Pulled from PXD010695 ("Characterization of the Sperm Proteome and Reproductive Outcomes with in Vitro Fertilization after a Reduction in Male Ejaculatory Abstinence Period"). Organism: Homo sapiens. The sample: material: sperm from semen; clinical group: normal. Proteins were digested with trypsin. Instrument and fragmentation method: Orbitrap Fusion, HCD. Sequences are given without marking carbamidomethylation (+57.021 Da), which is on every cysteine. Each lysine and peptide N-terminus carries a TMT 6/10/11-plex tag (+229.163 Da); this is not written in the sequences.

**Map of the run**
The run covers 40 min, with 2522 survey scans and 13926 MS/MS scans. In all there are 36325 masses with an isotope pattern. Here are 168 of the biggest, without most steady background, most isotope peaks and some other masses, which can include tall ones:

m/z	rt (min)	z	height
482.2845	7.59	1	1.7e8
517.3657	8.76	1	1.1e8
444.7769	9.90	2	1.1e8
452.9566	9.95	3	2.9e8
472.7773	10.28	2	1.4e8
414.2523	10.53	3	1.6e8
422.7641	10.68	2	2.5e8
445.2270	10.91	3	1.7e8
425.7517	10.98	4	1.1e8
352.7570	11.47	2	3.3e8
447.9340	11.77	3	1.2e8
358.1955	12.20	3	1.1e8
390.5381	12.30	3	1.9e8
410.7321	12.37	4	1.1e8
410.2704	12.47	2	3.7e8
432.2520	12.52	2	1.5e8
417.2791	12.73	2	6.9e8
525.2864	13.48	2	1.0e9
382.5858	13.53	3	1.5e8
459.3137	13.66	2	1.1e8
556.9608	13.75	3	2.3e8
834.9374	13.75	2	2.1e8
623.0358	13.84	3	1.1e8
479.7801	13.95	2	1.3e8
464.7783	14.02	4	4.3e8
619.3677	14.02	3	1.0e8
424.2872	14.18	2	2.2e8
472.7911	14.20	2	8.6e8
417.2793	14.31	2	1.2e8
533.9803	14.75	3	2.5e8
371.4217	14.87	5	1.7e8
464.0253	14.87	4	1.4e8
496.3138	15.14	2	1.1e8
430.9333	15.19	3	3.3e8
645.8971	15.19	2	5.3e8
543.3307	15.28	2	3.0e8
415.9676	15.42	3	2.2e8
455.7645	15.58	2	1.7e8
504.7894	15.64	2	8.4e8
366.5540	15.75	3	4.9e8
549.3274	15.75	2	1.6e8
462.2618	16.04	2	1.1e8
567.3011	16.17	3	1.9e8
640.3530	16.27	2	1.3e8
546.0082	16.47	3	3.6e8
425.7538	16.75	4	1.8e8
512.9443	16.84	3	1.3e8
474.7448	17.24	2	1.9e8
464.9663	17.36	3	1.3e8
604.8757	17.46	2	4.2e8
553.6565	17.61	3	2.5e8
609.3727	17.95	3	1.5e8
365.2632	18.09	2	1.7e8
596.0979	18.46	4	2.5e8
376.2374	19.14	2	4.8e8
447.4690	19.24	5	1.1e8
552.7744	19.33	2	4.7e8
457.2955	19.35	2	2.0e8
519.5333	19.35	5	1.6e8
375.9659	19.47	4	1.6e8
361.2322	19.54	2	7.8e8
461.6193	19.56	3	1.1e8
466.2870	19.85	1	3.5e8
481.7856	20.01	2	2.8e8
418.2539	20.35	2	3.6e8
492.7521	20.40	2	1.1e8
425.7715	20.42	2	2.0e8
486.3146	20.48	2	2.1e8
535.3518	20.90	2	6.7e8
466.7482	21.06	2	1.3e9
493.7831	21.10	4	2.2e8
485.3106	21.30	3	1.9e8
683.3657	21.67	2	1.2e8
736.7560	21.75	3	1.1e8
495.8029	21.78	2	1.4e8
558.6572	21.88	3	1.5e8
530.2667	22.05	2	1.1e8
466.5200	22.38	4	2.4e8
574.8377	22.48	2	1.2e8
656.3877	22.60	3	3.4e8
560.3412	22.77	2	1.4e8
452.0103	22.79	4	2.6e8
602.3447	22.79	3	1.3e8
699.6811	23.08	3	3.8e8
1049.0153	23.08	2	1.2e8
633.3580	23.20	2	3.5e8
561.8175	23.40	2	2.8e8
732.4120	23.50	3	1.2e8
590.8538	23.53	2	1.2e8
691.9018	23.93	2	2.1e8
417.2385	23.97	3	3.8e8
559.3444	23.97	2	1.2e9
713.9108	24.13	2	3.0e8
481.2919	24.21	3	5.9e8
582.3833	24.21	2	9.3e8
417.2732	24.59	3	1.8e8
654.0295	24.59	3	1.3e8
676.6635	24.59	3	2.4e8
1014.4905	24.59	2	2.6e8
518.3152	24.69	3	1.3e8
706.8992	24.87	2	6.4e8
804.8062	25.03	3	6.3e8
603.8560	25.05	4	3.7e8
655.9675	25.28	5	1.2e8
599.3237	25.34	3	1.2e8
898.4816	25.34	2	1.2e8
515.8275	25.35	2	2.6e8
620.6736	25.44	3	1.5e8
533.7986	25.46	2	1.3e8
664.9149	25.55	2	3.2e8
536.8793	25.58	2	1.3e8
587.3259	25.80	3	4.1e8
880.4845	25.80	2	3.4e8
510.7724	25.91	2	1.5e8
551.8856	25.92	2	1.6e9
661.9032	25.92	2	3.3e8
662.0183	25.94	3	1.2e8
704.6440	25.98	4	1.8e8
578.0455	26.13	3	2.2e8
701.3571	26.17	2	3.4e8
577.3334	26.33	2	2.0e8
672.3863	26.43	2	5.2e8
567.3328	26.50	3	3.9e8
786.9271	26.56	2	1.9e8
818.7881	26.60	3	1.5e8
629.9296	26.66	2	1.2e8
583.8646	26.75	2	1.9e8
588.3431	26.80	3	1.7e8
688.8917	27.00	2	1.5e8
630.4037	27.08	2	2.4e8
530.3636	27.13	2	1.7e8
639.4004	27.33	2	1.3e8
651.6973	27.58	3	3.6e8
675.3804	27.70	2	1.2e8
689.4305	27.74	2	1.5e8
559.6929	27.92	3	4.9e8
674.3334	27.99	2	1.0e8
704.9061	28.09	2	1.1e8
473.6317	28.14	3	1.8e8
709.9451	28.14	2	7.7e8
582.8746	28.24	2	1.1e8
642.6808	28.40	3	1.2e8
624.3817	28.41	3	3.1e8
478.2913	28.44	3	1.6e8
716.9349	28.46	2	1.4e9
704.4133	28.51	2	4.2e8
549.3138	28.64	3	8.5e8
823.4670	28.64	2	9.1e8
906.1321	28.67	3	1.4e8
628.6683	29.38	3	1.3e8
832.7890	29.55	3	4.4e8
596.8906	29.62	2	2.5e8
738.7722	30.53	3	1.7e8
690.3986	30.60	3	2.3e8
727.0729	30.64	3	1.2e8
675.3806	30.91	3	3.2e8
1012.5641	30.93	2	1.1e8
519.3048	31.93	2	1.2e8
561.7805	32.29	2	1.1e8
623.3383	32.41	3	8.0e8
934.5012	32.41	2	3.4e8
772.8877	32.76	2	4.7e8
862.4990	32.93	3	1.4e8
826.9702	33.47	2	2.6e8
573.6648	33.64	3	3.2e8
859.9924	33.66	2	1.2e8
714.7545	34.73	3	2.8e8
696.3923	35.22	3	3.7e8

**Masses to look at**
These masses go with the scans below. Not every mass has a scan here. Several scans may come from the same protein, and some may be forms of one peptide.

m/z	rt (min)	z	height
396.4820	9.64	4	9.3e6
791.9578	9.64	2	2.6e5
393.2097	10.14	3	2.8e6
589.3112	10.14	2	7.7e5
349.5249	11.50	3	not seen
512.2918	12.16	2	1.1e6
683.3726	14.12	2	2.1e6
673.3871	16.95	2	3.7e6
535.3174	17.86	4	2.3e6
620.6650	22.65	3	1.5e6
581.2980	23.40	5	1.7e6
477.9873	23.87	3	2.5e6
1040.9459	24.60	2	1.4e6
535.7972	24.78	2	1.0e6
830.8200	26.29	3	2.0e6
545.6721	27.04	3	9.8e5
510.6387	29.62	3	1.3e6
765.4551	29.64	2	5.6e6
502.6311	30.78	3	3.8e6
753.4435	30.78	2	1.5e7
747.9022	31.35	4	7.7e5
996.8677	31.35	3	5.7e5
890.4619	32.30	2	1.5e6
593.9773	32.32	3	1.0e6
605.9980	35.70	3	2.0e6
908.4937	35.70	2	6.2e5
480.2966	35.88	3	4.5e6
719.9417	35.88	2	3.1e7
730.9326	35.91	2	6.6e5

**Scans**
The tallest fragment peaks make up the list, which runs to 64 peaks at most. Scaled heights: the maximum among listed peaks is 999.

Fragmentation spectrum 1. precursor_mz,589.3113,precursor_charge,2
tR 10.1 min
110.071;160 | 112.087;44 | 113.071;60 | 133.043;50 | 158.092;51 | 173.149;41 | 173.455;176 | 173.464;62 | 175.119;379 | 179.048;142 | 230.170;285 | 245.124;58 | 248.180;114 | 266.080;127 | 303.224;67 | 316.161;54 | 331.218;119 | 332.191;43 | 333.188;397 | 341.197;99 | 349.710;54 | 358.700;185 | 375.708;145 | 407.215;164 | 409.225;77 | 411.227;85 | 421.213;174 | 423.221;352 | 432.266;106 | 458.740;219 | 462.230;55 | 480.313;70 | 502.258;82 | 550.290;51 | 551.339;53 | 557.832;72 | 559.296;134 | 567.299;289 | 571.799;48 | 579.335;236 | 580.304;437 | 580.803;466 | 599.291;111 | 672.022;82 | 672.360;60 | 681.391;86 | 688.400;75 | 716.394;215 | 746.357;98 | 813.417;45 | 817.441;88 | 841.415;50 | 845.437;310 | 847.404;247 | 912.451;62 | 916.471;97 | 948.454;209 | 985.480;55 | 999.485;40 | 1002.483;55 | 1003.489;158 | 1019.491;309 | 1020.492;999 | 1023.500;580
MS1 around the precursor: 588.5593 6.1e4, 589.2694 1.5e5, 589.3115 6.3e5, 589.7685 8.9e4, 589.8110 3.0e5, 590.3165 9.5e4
What each peak is: y1 at 175.119, y3 at 333.188, y4 at 462.230, y5 at 599.291, y6 at 746.357, y7 at 847.404, b1 at 331.218, b2 at 432.266, b3 at 579.335, b4 at 716.394, b4^2+ at 358.700, b5 at 845.437, b5^2+ at 423.221, b6 at 916.471, b6^2+ at 458.740, b7^2+ at 502.258, y1-NH3 at 158.092, y2-NH3 at 245.124, y3-NH3 at 316.161, a1 at 303.224, a3 at 551.339, a4 at 688.400, a5 at 817.441, parent-H2O^2+ at 580.304, parent-NH3^2+ at 580.803, imm H at 110.071, imm R-NH3 at 112.087, cleaved tag at 230.170
Interpretation: TTFHEASR
Confidence in the match: 0.99
From: Endosome/lysosome-associated apoptosis and autophagy regulator 1 (ELAPOR1, Q6UXG2)

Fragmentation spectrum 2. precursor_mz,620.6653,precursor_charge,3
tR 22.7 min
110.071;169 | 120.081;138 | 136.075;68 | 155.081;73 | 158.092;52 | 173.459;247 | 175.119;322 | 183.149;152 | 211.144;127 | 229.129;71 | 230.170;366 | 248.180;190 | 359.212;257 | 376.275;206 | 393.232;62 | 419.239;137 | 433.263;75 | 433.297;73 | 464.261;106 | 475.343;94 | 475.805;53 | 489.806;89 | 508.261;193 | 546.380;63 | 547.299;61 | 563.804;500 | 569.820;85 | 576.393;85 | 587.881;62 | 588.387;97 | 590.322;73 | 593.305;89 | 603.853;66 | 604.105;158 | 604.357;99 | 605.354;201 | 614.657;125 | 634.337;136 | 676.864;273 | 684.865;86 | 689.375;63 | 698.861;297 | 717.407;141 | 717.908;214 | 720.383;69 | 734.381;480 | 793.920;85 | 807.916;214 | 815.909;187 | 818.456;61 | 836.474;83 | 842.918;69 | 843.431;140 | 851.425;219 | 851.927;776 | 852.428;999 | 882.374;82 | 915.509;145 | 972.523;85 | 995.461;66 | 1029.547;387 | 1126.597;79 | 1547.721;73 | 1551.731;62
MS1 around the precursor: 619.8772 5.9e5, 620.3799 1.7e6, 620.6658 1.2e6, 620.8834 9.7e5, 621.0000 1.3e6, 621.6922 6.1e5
What each peak is: y1 at 175.119, y4 at 464.261, y5 at 593.305, y7 at 882.374, y8 at 995.461, y9^2+ at 676.864, b1 at 393.232, b2 at 508.261, b3^2+ at 433.263, b4^2+ at 489.806, b5^2+ at 569.820, b6^2+ at 634.337, b7^2+ at 698.861, b8^2+ at 734.381, b9^2+ at 807.916, b10^2+ at 843.431, y1-NH3 at 158.092, y2-NH3 at 229.129, parent-H2O^3+ at 614.657, imm F at 120.081, imm Y at 136.075, cleaved tag at 230.170
Interpretation: YDKICEEAFAR
Confidence in the match: 0.99
From: 2-oxoglutarate dehydrogenase complex component E1 (OGDH, Q02218)

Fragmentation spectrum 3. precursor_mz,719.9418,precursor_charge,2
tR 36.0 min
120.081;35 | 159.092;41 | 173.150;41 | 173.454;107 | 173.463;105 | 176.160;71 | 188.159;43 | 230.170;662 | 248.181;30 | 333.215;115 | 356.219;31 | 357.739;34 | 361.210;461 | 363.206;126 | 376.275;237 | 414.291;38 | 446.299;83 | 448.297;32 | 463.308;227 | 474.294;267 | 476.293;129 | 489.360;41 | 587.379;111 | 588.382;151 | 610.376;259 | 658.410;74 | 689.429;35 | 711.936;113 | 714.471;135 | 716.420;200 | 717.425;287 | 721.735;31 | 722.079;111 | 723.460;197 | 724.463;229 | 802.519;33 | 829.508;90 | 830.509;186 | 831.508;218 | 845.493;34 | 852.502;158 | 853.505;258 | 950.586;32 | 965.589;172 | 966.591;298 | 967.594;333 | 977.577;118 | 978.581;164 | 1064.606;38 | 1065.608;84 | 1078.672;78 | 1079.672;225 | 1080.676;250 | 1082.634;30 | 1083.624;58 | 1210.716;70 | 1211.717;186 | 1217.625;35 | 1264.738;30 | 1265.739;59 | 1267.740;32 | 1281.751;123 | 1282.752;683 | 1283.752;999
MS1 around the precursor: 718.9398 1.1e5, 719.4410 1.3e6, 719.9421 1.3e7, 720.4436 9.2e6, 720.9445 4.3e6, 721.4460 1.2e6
What each peak is: y1 at 376.275, y2 at 463.308, y3 at 610.376, y4 at 723.460, y5 at 852.502, y6 at 965.589, y7 at 1078.672, b1 at 361.210, b2 at 474.294, b3 at 587.379, b4 at 716.420, b5 at 829.508, a1 at 333.215, a2 at 446.299, ILE internal at 356.219, imm F at 120.081, cleaved tag at 230.170
Interpretation: MILELFSK
Confidence in the match: 0.99
From: Glutathione S-transferase omega-1 (GSTO1, P78417)

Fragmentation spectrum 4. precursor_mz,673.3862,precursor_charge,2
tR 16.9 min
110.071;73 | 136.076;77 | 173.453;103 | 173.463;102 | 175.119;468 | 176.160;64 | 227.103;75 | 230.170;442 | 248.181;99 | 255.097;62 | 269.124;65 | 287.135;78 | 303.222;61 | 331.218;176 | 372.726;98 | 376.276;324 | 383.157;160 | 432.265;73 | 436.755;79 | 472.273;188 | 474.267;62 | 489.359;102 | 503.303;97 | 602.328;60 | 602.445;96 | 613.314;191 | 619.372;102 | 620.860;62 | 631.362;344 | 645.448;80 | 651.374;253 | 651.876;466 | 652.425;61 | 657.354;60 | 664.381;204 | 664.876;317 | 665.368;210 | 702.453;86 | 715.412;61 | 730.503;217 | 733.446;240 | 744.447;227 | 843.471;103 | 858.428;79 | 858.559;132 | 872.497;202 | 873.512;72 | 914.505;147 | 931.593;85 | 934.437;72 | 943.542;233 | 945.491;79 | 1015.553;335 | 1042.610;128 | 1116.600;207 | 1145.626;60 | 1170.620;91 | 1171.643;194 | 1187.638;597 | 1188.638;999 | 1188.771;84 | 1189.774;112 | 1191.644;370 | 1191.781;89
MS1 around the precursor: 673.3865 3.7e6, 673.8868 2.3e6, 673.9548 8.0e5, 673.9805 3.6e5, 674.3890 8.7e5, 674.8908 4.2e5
What each peak is: y1 at 175.119, y4 at 474.267, y5 at 602.328, y6 at 715.412, y7 at 843.471, y8 at 914.505, y9 at 1015.553, b1 at 331.218, b2 at 432.265, b3 at 503.303, b4 at 631.362, b5 at 744.447, b6 at 872.497, b7 at 943.542, b8 at 1042.610, b9 at 1171.643, y2-NH3 at 287.135, a1 at 303.222, parent-H2O^2+ at 664.381, parent-NH3^2+ at 664.876, cleaved tag at 230.170
Interpretation: TTAQLQAVER
Confidence in the match: 0.99
From: Protein WWC3 (WWC3, Q9ULE0)

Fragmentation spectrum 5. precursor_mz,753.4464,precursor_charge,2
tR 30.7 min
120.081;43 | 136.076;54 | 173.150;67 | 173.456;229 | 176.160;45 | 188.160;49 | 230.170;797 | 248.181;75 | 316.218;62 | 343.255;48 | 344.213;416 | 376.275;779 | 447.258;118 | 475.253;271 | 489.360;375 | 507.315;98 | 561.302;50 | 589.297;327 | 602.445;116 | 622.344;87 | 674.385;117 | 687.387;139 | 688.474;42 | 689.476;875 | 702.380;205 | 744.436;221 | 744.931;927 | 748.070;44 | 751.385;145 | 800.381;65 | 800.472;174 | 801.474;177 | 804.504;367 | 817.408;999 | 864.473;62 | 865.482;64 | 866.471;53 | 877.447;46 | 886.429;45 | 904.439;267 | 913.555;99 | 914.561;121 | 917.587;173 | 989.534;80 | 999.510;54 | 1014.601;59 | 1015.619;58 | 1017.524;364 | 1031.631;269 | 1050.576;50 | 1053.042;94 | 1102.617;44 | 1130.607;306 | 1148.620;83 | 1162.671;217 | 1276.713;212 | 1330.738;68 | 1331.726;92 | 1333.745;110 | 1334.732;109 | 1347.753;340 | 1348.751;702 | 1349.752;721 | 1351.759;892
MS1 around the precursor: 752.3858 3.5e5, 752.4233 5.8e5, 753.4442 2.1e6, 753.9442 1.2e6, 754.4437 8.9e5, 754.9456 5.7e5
What each peak is: y1 at 376.275, y2 at 489.360, y3 at 602.445, y4 at 689.476, y5 at 804.504, y6 at 917.587, y7 at 1031.631, y8 at 1162.671, b1 at 344.213, b2 at 475.253, b3 at 589.297, b4 at 702.380, b5 at 817.408, b6 at 904.439, b7 at 1017.524, b8 at 1130.607, y7-NH3 at 1014.601, y7-H2O^2+ at 507.315, b5-NH3 at 800.381, b6-H2O at 886.429, b7-H2O at 999.510, a1 at 316.218, a2 at 447.258, a3 at 561.302, a4 at 674.385, a7 at 989.534, a8 at 1102.617, parent-H2O^2+ at 744.436, parent-NH3^2+ at 744.931, cleaved tag at 230.170
Interpretation: NMNLDSLLK
Confidence in the match: 0.99
From: Isoform 7 of Septin-4 (SEPTIN4, O43236-7) (or a close relative)

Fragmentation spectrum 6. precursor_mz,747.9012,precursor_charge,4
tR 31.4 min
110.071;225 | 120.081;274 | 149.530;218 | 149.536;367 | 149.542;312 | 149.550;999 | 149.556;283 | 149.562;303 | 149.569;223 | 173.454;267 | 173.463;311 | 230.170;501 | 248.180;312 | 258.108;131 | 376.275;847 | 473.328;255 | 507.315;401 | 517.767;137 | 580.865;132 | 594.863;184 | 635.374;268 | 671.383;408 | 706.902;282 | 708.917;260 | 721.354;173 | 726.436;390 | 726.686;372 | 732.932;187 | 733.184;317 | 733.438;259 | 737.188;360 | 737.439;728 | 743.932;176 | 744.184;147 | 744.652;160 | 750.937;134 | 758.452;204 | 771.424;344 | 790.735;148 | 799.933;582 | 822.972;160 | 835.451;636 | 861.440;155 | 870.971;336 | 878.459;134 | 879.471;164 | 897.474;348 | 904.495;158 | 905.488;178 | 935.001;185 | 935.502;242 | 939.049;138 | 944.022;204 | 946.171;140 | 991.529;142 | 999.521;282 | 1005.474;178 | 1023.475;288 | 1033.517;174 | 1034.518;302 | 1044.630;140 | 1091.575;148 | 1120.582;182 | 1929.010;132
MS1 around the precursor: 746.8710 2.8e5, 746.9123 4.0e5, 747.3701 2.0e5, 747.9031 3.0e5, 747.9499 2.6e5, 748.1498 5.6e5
What each peak is: y1 at 376.275, y2 at 507.315, y3 at 635.374, y5 at 878.459, y7 at 1120.582, b5 at 1044.630, b8^2+ at 671.383, b9^2+ at 706.902, b10^2+ at 771.424, b11^2+ at 799.933, b12^2+ at 835.451, b13^2+ at 870.971, b14^2+ at 935.001, b15^2+ at 999.521, y5-NH3 at 861.440, AEG internal at 258.108, cleaved tag at 230.170, b14^2+ M+1 at 935.502
Interpretation: CKPSLPAEAEGAAQELENQMK
Confidence in the match: 0.99
From: Transmembrane protein 120A (TMEM120A, Q9BXJ8)

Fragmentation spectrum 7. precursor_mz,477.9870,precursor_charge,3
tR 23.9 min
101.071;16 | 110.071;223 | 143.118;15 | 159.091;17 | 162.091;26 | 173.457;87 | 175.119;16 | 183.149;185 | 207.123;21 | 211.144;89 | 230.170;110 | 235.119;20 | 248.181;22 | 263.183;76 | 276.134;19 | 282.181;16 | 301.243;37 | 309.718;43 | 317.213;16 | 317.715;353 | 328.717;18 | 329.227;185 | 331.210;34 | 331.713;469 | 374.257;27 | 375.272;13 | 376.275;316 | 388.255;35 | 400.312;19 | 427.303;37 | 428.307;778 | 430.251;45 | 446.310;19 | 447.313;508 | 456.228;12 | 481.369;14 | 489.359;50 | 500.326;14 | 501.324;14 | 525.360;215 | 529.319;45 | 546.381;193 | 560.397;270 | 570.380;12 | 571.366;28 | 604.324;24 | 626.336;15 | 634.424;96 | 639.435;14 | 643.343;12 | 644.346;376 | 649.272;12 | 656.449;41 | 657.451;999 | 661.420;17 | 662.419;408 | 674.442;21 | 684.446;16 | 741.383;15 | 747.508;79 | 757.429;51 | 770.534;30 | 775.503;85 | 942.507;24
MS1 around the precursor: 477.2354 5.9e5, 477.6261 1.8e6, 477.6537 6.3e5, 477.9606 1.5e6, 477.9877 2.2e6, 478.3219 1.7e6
What each peak is: y1 at 376.275, y2 at 447.313, y3 at 560.397, y4 at 657.451, y4^2+ at 329.227, y5 at 770.534, b2 at 428.307, b3 at 525.360, b4 at 662.419, b4^2+ at 331.713, b5 at 775.503, b5^2+ at 388.255, y4-H2O at 639.435, a1 at 301.243, a2 at 400.312, a4 at 634.424, a5 at 747.508, LP-CO internal at 183.149, PH-CO internal at 207.123, LP internal at 211.144, PH internal at 235.119, PLA internal at 282.181, imm H at 110.071, cleaved tag at 230.170
Interpretation: VVPHLPLAK
Confidence in the match: 0.99
From: Zinc finger ZZ-type and EF-hand domain-containing protein 1 (ZZEF1, O43149)
Likely co-fragmented peptide: AEVDLQGIK, 3+, precursor 477.63. Ions: b2 at 430.251, y2 at 489.359, b3 at 529.319, y3 at 546.381, b4 at 644.346, y4 at 674.442, b5 at 757.429, b7 at 942.507

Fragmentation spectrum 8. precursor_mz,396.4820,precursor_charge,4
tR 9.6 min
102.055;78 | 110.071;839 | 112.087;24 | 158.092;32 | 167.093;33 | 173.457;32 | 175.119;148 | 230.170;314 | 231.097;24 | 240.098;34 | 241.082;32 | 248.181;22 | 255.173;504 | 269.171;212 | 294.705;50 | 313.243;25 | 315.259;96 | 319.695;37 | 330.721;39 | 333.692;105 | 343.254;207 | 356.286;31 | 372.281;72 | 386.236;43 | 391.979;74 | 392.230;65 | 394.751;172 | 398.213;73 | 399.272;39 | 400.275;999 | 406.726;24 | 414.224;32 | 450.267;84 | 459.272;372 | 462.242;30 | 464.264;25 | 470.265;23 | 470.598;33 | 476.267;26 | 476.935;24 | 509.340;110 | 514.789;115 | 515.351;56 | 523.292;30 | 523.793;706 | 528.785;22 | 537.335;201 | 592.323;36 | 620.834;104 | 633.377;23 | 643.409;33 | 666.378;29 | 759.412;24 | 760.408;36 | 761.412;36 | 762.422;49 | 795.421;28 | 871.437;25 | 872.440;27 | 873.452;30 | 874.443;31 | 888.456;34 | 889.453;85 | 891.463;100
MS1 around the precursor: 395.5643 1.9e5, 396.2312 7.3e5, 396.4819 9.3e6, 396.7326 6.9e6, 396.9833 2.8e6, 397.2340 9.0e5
What each peak is: y1 at 175.119, y3^2+ at 330.721, y4^2+ at 394.751, y5^2+ at 459.272, y6^2+ at 523.793, y7^2+ at 592.323, y8^2+ at 620.834, y8^3+ at 414.224, b1 at 343.254, b2 at 400.275, b3 at 537.335, b3^2+ at 269.171, b4 at 666.378, b4^2+ at 333.692, b5 at 795.421, b5^2+ at 398.213, b6^2+ at 462.242, b8^3+ at 470.265, y1-NH3 at 158.092, y2-NH3 at 515.351, y3-NH3 at 643.409, y4-NH3^2+ at 386.236, y5-H2O^2+ at 450.267, y6-H2O^2+ at 514.789, a1 at 315.259, a2 at 372.281, a3 at 509.340, parent-H2O^4+ at 391.979, parent-NH3^4+ at 392.230, imm E at 102.055, imm H at 110.071, imm R-NH3 at 112.087, cleaved tag at 230.170, b8^3+ M+1 at 470.598
Interpretation: LGHEEQQKR
Confidence in the match: 0.99
From: Reticulocalbin-2 (RCN2, Q14257)

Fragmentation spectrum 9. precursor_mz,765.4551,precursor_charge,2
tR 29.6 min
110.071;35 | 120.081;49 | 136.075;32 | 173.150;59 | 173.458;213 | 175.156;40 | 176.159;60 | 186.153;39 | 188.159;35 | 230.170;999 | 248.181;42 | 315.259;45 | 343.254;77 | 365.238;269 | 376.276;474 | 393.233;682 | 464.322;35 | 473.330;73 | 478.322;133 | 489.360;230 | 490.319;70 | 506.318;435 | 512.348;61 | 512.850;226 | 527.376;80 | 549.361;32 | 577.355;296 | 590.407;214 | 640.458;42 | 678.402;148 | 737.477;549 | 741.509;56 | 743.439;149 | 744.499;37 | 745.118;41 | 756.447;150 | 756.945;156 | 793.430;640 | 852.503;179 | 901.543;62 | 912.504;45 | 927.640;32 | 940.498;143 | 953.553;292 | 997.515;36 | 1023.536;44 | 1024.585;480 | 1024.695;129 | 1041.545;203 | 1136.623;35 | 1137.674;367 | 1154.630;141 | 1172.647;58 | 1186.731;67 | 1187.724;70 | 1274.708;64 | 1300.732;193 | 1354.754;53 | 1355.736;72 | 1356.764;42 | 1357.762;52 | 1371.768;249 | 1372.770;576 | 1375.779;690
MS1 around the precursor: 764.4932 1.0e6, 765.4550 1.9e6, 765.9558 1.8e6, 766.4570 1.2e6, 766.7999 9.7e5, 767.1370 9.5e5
What each peak is: y1 at 376.276, y2 at 489.360, y3 at 590.407, y4 at 737.477, y5 at 852.503, y6 at 953.553, y7 at 1024.585, y8 at 1137.674, b1 at 393.233, b2 at 506.318, b3 at 577.355, b4 at 678.402, b5 at 793.430, b6 at 940.498, b7 at 1041.545, b8 at 1154.630, b7-H2O at 1023.536, b8-H2O at 1136.623, a1 at 365.238, a2 at 478.322, a3 at 549.361, a6 at 912.504, parent-H2O^2+ at 756.447, parent-NH3^2+ at 756.945, imm F at 120.081, imm Y at 136.075, cleaved tag at 230.170
Interpretation: YIATDFTLK
Confidence in the match: 0.99
From: Nardilysin (NRDC, O43847)

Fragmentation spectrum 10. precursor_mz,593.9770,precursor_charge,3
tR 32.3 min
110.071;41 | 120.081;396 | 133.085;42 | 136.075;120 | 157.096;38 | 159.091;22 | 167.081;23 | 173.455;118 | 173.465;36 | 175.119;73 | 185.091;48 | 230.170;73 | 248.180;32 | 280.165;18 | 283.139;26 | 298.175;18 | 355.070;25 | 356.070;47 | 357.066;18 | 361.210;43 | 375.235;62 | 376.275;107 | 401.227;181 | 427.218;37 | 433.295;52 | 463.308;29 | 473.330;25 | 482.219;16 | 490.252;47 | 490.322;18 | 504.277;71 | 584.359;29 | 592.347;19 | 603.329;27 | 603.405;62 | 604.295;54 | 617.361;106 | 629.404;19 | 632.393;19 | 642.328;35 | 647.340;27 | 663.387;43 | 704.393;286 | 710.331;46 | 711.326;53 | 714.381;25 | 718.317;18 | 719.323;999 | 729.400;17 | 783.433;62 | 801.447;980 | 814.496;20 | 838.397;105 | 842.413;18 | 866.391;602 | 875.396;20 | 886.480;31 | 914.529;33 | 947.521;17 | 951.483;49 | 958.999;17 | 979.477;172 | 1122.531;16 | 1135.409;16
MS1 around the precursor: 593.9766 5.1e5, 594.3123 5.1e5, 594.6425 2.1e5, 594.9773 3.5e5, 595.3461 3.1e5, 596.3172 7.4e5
What each peak is: y1 at 175.119, y3 at 375.235, y4 at 504.277, y5 at 617.361, y6 at 704.393, y7 at 801.447, y7^2+ at 401.227, y8 at 914.529, b1 at 361.210, b2 at 490.252, b3 at 604.295, b4 at 719.323, b5 at 866.391, b6 at 979.477, y7-H2O at 783.433, a5 at 838.397, a6 at 951.483, PS-CO internal at 157.096, PS-H2O internal at 167.081, PS internal at 185.091, LPS-H2O internal at 280.165, LPS internal at 298.175, PSLE internal at 427.218, imm F at 120.081, cleaved tag at 230.170
Interpretation: MENDFLPSLELSR
Confidence in the match: 0.99
From: Inositol polyphosphate 5-phosphatase OCRL (OCRL, Q01968)

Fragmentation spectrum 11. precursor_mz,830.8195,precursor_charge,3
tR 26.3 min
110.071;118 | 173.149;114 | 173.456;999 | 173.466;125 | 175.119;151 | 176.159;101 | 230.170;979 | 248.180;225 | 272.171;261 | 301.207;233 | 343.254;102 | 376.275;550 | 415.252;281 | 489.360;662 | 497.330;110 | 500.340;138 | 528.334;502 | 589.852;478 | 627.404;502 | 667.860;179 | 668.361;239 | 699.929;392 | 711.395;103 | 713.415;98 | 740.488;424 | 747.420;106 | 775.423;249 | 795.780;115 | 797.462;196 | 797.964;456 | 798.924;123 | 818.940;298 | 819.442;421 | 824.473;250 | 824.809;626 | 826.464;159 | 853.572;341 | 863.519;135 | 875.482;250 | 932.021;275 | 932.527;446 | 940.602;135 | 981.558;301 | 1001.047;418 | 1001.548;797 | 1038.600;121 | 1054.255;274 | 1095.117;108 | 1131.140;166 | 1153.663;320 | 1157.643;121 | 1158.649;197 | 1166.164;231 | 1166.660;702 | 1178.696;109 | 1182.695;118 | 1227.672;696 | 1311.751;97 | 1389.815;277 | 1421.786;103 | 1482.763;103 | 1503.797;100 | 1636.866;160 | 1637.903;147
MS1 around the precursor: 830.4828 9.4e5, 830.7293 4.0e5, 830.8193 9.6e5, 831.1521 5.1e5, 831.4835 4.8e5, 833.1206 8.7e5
What each peak is: y1 at 376.275, y2 at 489.360, y6 at 1178.696, y6^2+ at 589.852, y8 at 1421.786, y8^2+ at 711.395, y10^2+ at 775.423, y11 at 1636.866, y11^2+ at 818.940, y12^2+ at 875.482, y13^2+ at 932.021, y14^2+ at 981.558, y16^2+ at 1095.117, b1 at 301.207, b2 at 415.252, b3 at 528.334, b4 at 627.404, b5 at 740.488, b6 at 853.572, b7 at 940.602, b10 at 1182.695, b11 at 1311.751, b13^2+ at 863.519, b15^2+ at 1001.047, a3 at 500.340, parent-H2O^3+ at 824.473, parent-NH3^3+ at 824.809, cleaved tag at 230.170, y11^2+ M+1 at 819.442, y13^2+ M+1 at 932.527, b15^2+ M+1 at 1001.548
Interpretation: ANLVLLSGANEGKCDLK picked at isotope +1
Confidence in the match: 0.99
From: Nardilysin (NRDC, O43847)

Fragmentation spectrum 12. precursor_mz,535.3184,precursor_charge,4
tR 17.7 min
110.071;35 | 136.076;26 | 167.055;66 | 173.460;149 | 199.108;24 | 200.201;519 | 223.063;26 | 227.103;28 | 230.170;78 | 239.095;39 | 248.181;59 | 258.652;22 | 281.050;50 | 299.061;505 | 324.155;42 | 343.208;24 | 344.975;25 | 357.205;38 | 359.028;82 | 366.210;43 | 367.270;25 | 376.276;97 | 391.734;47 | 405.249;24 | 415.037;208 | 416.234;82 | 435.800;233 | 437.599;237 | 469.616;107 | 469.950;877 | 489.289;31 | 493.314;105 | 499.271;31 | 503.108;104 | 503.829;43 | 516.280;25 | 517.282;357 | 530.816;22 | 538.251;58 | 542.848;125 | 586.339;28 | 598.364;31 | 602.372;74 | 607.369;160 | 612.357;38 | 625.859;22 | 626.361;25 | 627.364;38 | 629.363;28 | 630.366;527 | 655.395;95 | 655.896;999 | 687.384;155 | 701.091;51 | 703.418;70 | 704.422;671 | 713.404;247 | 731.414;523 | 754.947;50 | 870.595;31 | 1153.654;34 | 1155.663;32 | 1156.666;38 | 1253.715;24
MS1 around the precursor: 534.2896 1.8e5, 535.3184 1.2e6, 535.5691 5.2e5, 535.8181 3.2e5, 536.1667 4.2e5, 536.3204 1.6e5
What each peak is: y1 at 376.276, y2^2+ at 367.270, y3 at 870.595, y3^2+ at 435.800, y4^2+ at 493.314, y5^2+ at 542.848, y6^2+ at 607.369, y6^3+ at 405.249, y7^2+ at 655.896, y7^3+ at 437.599, y8^2+ at 704.422, y8^3+ at 469.950, y9^2+ at 754.947, b2 at 416.234, b3 at 517.282, b4 at 630.366, b5 at 731.414, y6-H2O^2+ at 598.364, b3-H2O at 499.271, b4-H2O at 612.357, b5-H2O at 713.404, a3 at 489.289, a4 at 602.372, a5 at 703.418, parent-H2O^4+ at 530.816, TP internal at 199.108, PE internal at 227.103, PPE internal at 324.155, PPEVD internal at 538.251, imm H at 110.071, cleaved tag at 230.170
Interpretation: ADTLTPPEVDHKK
Confidence in the match: 0.99
From: Isoform 7 of Septin-4 (SEPTIN4, O43236-7) (or a close relative)

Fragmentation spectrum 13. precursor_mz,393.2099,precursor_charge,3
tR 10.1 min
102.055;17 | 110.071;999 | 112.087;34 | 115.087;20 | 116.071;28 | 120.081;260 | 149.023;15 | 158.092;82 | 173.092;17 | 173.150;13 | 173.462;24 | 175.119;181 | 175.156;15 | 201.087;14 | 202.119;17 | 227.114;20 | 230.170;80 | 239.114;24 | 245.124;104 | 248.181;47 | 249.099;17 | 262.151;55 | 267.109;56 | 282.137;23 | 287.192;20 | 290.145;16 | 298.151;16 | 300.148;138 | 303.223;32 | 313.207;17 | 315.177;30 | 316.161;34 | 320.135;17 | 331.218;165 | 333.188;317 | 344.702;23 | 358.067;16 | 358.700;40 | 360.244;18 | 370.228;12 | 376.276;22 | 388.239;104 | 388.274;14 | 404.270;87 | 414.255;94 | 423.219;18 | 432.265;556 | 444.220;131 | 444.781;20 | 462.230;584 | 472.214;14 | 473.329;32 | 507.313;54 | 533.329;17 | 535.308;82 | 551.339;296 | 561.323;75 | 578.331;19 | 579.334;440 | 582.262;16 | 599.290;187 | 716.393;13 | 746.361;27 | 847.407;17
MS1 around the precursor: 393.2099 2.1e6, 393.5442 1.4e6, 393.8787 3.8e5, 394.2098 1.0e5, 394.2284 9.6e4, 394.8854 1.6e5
The same neutral mass as scan 1, at another charge and at about the same time. Recurring here: that scan's b4^2+, b5^2+, y1, y3, y4, y5, y6 and y7.
What each peak is: y1 at 175.119, y2 at 262.151, y3 at 333.188, y4 at 462.230, y5 at 599.290, y5^2+ at 300.148, y6 at 746.361, y7 at 847.407, b1 at 331.218, b2 at 432.265, b3 at 579.334, b4 at 716.393, b4^2+ at 358.700, b5^2+ at 423.219, y1-NH3 at 158.092, y2-NH3 at 245.124, y3-H2O at 315.177, y3-NH3 at 316.161, y4-H2O at 444.220, y5-NH3 at 582.262, b2-H2O at 414.255, b3-H2O at 561.323, a1 at 303.223, a2 at 404.270, a3 at 551.339, EA-CO internal at 173.092, EA internal at 201.087, HE-CO internal at 239.114, HE-H2O internal at 249.099, HE internal at 267.109, imm E at 102.055, imm H at 110.071, imm R-NH3 at 112.087, imm F at 120.081, cleaved tag at 230.170
Interpretation: TTFHEASR
Confidence in the match: 0.99
From: Endosome/lysosome-associated apoptosis and autophagy regulator 1 (ELAPOR1, Q6UXG2)

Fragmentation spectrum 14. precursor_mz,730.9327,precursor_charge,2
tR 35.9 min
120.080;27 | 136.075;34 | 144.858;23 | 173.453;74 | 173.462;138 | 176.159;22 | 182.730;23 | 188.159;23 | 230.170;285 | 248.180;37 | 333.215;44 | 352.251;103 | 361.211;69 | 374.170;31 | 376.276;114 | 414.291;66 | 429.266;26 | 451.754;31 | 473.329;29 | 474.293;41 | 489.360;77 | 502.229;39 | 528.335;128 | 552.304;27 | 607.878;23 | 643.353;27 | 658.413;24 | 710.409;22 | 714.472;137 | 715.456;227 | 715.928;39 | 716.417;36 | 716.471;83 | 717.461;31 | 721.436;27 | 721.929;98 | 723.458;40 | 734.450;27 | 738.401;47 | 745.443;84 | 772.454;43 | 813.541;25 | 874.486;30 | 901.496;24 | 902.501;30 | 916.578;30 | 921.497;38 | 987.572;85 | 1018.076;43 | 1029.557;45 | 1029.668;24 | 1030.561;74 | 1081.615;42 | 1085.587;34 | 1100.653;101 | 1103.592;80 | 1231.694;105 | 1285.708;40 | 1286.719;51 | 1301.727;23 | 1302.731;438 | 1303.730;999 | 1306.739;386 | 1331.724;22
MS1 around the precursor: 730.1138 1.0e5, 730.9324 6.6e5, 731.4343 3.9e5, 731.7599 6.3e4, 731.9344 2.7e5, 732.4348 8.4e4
What each peak is: y1 at 376.276, y4 at 723.458, y5 at 874.486, y6 at 987.572, y7 at 1100.653, b1 at 361.211, b2 at 474.293, b4 at 738.401, b7 at 1085.587, a1 at 333.215, a4 at 710.409, parent-H2O^2+ at 721.929, imm F at 120.080, cleaved tag at 230.170
Interpretation: MILELFSK with a sodium ion in place of a proton (+21.982 Da) (unlocalised)
Confidence in the match: 0.40
From: Glutathione S-transferase omega-1 (GSTO1, P78417), if the peptide is right

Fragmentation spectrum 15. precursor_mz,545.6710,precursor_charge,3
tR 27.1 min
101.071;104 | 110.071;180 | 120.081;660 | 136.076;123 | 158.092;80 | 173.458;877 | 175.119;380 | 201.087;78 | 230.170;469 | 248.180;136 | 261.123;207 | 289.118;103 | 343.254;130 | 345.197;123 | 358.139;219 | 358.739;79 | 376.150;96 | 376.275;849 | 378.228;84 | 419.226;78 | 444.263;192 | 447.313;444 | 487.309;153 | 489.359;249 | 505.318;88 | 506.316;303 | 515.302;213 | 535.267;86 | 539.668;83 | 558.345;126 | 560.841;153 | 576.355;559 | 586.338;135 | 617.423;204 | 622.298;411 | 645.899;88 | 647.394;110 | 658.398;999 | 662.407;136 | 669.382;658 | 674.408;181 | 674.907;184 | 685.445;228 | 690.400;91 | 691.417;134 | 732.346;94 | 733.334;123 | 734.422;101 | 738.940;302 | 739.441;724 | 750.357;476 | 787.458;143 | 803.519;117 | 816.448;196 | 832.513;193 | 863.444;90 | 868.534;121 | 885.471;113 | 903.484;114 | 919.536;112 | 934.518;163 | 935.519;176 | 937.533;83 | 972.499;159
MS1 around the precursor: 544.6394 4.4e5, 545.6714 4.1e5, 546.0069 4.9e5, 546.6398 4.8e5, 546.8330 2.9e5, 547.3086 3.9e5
What each peak is: y1 at 175.119, y6 at 662.407, y9 at 919.536, b2^2+ at 358.739, b5^2+ at 487.309, b6^2+ at 560.841, b8^2+ at 645.899, b9^2+ at 674.408, y1-NH3 at 158.092, parent-H2O^3+ at 539.668, imm F at 120.081, cleaved tag at 230.170, b9^2+ M+1 at 674.907
Interpretation: KEGLSFLGGLR
Confidence in the match: 0.60
From: Rab11 family-interacting protein 1 (RAB11FIP1, Q6WKZ4), if the peptide is right
Likely co-fragmented peptide: IYYFSSAEAK, 3+, precursor 546.31. Ions: y1 at 376.275, y2 at 447.313, b2 at 506.316, y3 at 576.355, y4 at 647.394, b3 at 669.382, y5 at 734.422, b4 at 816.448, b5 at 903.484

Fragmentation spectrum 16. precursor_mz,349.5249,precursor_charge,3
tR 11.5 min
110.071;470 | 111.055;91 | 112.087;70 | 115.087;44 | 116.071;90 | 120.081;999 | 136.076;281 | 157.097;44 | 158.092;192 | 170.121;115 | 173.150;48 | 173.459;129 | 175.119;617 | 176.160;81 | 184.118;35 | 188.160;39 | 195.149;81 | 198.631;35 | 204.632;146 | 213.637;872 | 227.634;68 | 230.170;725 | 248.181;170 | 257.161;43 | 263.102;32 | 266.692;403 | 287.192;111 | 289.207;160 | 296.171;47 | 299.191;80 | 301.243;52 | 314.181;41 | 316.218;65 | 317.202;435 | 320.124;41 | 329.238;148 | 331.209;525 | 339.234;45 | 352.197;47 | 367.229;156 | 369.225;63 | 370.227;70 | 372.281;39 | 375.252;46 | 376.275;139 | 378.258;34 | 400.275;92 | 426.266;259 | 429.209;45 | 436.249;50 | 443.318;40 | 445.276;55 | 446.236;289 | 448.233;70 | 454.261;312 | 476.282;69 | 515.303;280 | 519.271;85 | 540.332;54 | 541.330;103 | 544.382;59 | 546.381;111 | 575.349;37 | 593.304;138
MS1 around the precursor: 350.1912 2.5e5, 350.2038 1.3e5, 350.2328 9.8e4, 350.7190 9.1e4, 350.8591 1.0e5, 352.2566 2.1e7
What each peak is: y1 at 175.119, y3 at 331.209, y4 at 446.236, y5 at 593.304, b1 at 317.202, b2 at 454.261, b2^2+ at 227.634, y1-NH3 at 158.092, y2-NH3 at 257.161, y3-NH3 at 314.181, y4-NH3 at 429.209, b2-H2O at 436.249, a1 at 289.207, a2 at 426.266, GV internal at 157.097, FD internal at 263.102, FDG internal at 320.124, imm H at 110.071, imm R-NH3 at 112.087, imm F at 120.081, cleaved tag at 230.170
Interpretation: SHFDGVR
Confidence in the match: 0.99
From: Striatin-3 (STRN3, Q13033)

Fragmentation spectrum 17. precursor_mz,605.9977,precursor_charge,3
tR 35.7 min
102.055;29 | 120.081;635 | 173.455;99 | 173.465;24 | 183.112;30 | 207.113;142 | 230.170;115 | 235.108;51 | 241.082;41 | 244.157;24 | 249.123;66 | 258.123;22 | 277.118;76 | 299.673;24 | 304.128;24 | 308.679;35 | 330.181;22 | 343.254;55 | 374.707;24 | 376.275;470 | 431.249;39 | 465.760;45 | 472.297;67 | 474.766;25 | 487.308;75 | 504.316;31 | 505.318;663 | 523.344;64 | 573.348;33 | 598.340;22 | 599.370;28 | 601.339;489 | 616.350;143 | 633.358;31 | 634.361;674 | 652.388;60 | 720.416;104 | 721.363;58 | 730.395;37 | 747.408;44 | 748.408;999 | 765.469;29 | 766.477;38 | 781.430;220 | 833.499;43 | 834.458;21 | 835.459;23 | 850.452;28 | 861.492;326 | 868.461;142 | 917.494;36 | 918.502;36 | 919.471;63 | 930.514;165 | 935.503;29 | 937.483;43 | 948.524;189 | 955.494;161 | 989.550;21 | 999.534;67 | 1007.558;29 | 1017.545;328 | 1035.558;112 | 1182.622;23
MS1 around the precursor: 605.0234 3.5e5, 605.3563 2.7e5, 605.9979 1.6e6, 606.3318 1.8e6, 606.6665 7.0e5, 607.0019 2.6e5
What each peak is: y1 at 376.275, y2 at 505.318, y3 at 634.361, y4 at 781.430, y5 at 868.461, y6 at 955.494, b1 at 343.254, b2 at 472.297, b3 at 601.339, b4 at 748.408, b5 at 861.492, b6 at 948.524, b7 at 1035.558, b8 at 1182.622, y2-H2O at 487.308, y2-H2O^2+ at 244.157, y3-H2O at 616.350, y3-H2O^2+ at 308.679, y5-H2O at 850.452, y6-H2O at 937.483, b4-H2O at 730.395, b6-H2O at 930.514, b7-H2O at 1017.545, a3 at 573.348, a4 at 720.416, a5 at 833.499, a7 at 1007.558, SF-CO internal at 207.113, SF internal at 235.108, EF-CO internal at 249.123, EF internal at 277.118, imm E at 102.055, imm F at 120.081, cleaved tag at 230.170
Interpretation: IEEFLSSFEEK
Confidence in the match: 0.99
From: Nardilysin (NRDC, O43847)

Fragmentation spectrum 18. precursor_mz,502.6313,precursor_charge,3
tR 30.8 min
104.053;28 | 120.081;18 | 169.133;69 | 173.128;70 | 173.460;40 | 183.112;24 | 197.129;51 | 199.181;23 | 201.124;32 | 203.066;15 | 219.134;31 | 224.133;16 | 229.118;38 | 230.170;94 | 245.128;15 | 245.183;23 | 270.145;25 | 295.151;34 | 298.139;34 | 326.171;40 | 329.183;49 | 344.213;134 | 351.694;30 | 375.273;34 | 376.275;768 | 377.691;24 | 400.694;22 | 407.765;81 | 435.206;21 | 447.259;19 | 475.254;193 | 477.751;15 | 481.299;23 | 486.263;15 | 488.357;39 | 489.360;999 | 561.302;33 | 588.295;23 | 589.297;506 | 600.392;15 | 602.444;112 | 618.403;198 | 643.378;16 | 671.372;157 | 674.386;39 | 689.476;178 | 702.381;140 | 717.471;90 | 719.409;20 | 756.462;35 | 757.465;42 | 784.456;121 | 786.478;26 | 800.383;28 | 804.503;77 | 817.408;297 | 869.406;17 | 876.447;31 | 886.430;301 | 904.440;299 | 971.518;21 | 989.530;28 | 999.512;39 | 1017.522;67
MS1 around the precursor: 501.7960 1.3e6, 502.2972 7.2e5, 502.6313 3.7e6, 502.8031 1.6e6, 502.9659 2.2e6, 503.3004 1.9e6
The same neutral mass as scan 5, at another charge and at about the same time. Recurring here: that scan's b5, b6, b7, y1, y2, y3, y4 and y5.
What each peak is: y1 at 376.275, y2 at 489.360, y2^2+ at 245.183, y3 at 602.444, y4 at 689.476, y5 at 804.503, b1 at 344.213, b2 at 475.254, b3 at 589.297, b4 at 702.381, b5 at 817.408, b6 at 904.440, b7 at 1017.522, b5-NH3 at 800.383, b6-H2O at 886.430, b7-H2O at 999.512, a2 at 447.259, a3 at 561.302, a4 at 674.386, a6 at 876.447, a7 at 989.530, SL-CO internal at 173.128, SL-H2O internal at 183.112, SL internal at 201.124, DS internal at 203.066, LD internal at 229.118, imm M at 104.053, cleaved tag at 230.170
Interpretation: NMNLDSLLK
Confidence in the match: 0.99
From: Isoform 7 of Septin-4 (SEPTIN4, O43236-7) (or a close relative)

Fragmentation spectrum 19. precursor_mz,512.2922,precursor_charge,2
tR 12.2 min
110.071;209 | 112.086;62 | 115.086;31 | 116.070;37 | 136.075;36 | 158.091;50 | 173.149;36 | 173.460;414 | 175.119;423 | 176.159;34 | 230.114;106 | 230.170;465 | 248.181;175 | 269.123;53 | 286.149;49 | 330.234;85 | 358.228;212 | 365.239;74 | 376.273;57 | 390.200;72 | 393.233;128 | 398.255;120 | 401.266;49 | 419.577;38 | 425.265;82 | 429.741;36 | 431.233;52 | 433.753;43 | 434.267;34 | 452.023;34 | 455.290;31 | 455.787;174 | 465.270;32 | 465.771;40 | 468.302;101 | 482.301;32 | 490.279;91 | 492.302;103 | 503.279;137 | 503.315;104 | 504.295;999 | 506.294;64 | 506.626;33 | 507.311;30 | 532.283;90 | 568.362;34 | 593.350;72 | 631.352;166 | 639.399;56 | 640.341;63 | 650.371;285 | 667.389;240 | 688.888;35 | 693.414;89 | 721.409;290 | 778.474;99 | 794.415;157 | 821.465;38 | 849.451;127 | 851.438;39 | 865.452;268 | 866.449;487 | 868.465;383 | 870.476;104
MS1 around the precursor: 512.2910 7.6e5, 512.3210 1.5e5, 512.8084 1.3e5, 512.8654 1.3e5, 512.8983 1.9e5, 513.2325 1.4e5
What each peak is: y1 at 175.119, y4 at 431.233, y5 at 532.283, y6 at 631.352, b1 at 393.233, b2 at 492.302, b3 at 593.350, b4 at 650.371, b5 at 721.409, y1-NH3 at 158.091, y2-NH3 at 286.149, a1 at 365.239, a5 at 693.414, TGA internal at 230.114, imm R-NH3 at 112.086, imm Y at 136.075, cleaved tag at 230.170
Interpretation: YVTGAQR
Confidence in the match: 0.99
From: Centromere/kinetochore protein zw10 homolog (ZW10, O43264)

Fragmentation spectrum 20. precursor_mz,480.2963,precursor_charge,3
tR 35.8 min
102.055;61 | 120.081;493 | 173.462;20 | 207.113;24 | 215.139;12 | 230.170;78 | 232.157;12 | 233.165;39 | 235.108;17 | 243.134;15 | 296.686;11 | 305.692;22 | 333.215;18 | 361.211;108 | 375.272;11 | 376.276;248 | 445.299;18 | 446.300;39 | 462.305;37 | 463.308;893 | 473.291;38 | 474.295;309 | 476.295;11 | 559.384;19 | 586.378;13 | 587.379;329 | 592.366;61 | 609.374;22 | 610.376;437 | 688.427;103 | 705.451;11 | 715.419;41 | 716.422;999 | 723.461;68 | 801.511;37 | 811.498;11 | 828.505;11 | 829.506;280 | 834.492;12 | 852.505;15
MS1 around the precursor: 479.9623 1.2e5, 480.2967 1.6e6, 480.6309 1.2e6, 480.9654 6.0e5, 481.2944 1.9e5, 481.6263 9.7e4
The same neutral mass as scan 3, in a different charge state and at about the same time. Recurring here: that scan's b3, b4, b5, y1, y2, y3, y4 and y5.
What each peak is: y1 at 376.276, y2 at 463.308, y2^2+ at 232.157, y3 at 610.376, y3^2+ at 305.692, y4 at 723.461, y5 at 852.505, b1 at 361.211, b2 at 474.295, b3 at 587.379, b4 at 716.422, b5 at 829.506, y2-H2O at 445.299, y3-H2O at 592.366, y3-H2O^2+ at 296.686, y4-H2O at 705.451, y5-H2O at 834.492, b5-H2O at 811.498, a1 at 333.215, a2 at 446.300, a3 at 559.384, a4 at 688.427, a5 at 801.511, FS-CO internal at 207.113, LE-CO internal at 215.139, FS internal at 235.108, LE internal at 243.134, imm E at 102.055, imm F at 120.081, cleaved tag at 230.170
Interpretation: MILELFSK
Confidence in the match: 0.99
From: Glutathione S-transferase omega-1 (GSTO1, P78417)

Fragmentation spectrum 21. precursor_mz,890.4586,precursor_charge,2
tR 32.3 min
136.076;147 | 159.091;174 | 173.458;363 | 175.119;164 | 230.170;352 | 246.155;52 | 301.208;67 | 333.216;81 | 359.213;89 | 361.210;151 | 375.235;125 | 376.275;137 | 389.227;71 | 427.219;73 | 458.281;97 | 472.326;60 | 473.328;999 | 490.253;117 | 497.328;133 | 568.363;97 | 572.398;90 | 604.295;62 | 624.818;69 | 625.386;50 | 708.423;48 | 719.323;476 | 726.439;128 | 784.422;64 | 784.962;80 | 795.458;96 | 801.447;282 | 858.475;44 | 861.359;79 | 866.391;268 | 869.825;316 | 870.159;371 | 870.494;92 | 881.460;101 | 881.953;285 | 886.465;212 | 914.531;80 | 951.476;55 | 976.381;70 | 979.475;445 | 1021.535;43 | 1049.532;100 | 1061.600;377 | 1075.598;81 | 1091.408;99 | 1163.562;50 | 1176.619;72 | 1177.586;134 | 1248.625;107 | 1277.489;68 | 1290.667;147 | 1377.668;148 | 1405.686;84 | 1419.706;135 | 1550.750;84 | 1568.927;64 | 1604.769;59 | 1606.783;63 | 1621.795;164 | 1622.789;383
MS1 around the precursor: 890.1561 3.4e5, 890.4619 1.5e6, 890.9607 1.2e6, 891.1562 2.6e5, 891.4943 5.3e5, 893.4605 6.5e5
Same neutral mass as scan 10, at another charge and at about the same time. The peaks in common include that scan's b3, b4, b5, b6, y1, y3, y7 and y8.
What each peak is: y1 at 175.119, y3 at 375.235, y7 at 801.447, y8 at 914.531, y9 at 1061.600, y10 at 1176.619, y11 at 1290.667, y12 at 1419.706, b1 at 361.210, b2 at 490.253, b3 at 604.295, b4 at 719.323, b5 at 866.391, b6 at 979.475, b8 at 1163.562, b10 at 1405.686, y7-NH3 at 784.422, a1 at 333.216, a6 at 951.476, parent-H2O^2+ at 881.460, parent-NH3^2+ at 881.953, PSLE internal at 427.219, cleaved tag at 230.170
Interpretation: MENDFLPSLELSR
Confidence in the match: 0.99
From: Inositol polyphosphate 5-phosphatase OCRL (OCRL, Q01968)

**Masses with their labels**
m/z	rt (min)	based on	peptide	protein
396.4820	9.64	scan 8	LGHEEQQKR	RCN2
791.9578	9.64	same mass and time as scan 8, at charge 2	LGHEEQQKR	RCN2
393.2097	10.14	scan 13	TTFHEASR	ELAPOR1
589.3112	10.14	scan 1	TTFHEASR	ELAPOR1
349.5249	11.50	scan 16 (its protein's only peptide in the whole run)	SHFDGVR	STRN3 (rests on one peptide)
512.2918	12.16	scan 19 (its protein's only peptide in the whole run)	YVTGAQR	ZW10 (rests on one peptide)
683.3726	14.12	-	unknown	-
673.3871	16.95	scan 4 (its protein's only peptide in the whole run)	TTAQLQAVER	WWC3 (rests on one peptide)
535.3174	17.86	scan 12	ADTLTPPEVDHKK	SEPTIN4 (or a close relative)
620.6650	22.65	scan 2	YDKICEEAFAR	OGDH
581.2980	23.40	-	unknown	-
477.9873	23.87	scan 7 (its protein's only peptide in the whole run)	VVPHLPLAK	ZZEF1 (rests on one peptide)
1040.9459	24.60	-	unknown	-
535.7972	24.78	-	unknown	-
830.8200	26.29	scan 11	ANLVLLSGANEGKCDLK picked at isotope +1	NRDC
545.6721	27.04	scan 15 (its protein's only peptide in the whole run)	KEGLSFLGGLR (uncertain)	RAB11FIP1, if the peptide is right (rests on one peptide)
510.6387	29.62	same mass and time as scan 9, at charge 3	YIATDFTLK	NRDC
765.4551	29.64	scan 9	YIATDFTLK	NRDC
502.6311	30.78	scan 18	NMNLDSLLK	SEPTIN4 (or a close relative)
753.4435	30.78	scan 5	NMNLDSLLK	SEPTIN4 (or a close relative)
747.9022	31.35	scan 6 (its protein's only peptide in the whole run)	CKPSLPAEAEGAAQELENQMK	TMEM120A (rests on one peptide)
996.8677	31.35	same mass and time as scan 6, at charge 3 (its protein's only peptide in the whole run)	CKPSLPAEAEGAAQELENQMK	TMEM120A (rests on one peptide)
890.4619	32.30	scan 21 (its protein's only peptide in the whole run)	MENDFLPSLELSR	OCRL (rests on one peptide)
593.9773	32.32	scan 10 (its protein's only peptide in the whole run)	MENDFLPSLELSR	OCRL (rests on one peptide)
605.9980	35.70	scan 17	IEEFLSSFEEK	NRDC
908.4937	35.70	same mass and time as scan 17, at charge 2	IEEFLSSFEEK	NRDC
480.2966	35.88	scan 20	MILELFSK	GSTO1
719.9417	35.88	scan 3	MILELFSK	GSTO1
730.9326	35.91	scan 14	MILELFSK + a sodium ion in place of a proton (+21.982 Da) (site open) (only a guess)	GSTO1, if the peptide is right

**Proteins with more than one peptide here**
- Scans 5, 12 and 18: 2 peptides of Isoform 7 of Septin-4 (SEPTIN4, O43236-7). These scans cover residues 266-274 and 809-821 of its 996 residues. Each could also come from a close relative.
- Scans 9, 11 and 17: 3 peptides of Nardilysin (NRDC, O43847). These scans cover residues 607-623, 662-670 and 995-1005 of its 1151 residues.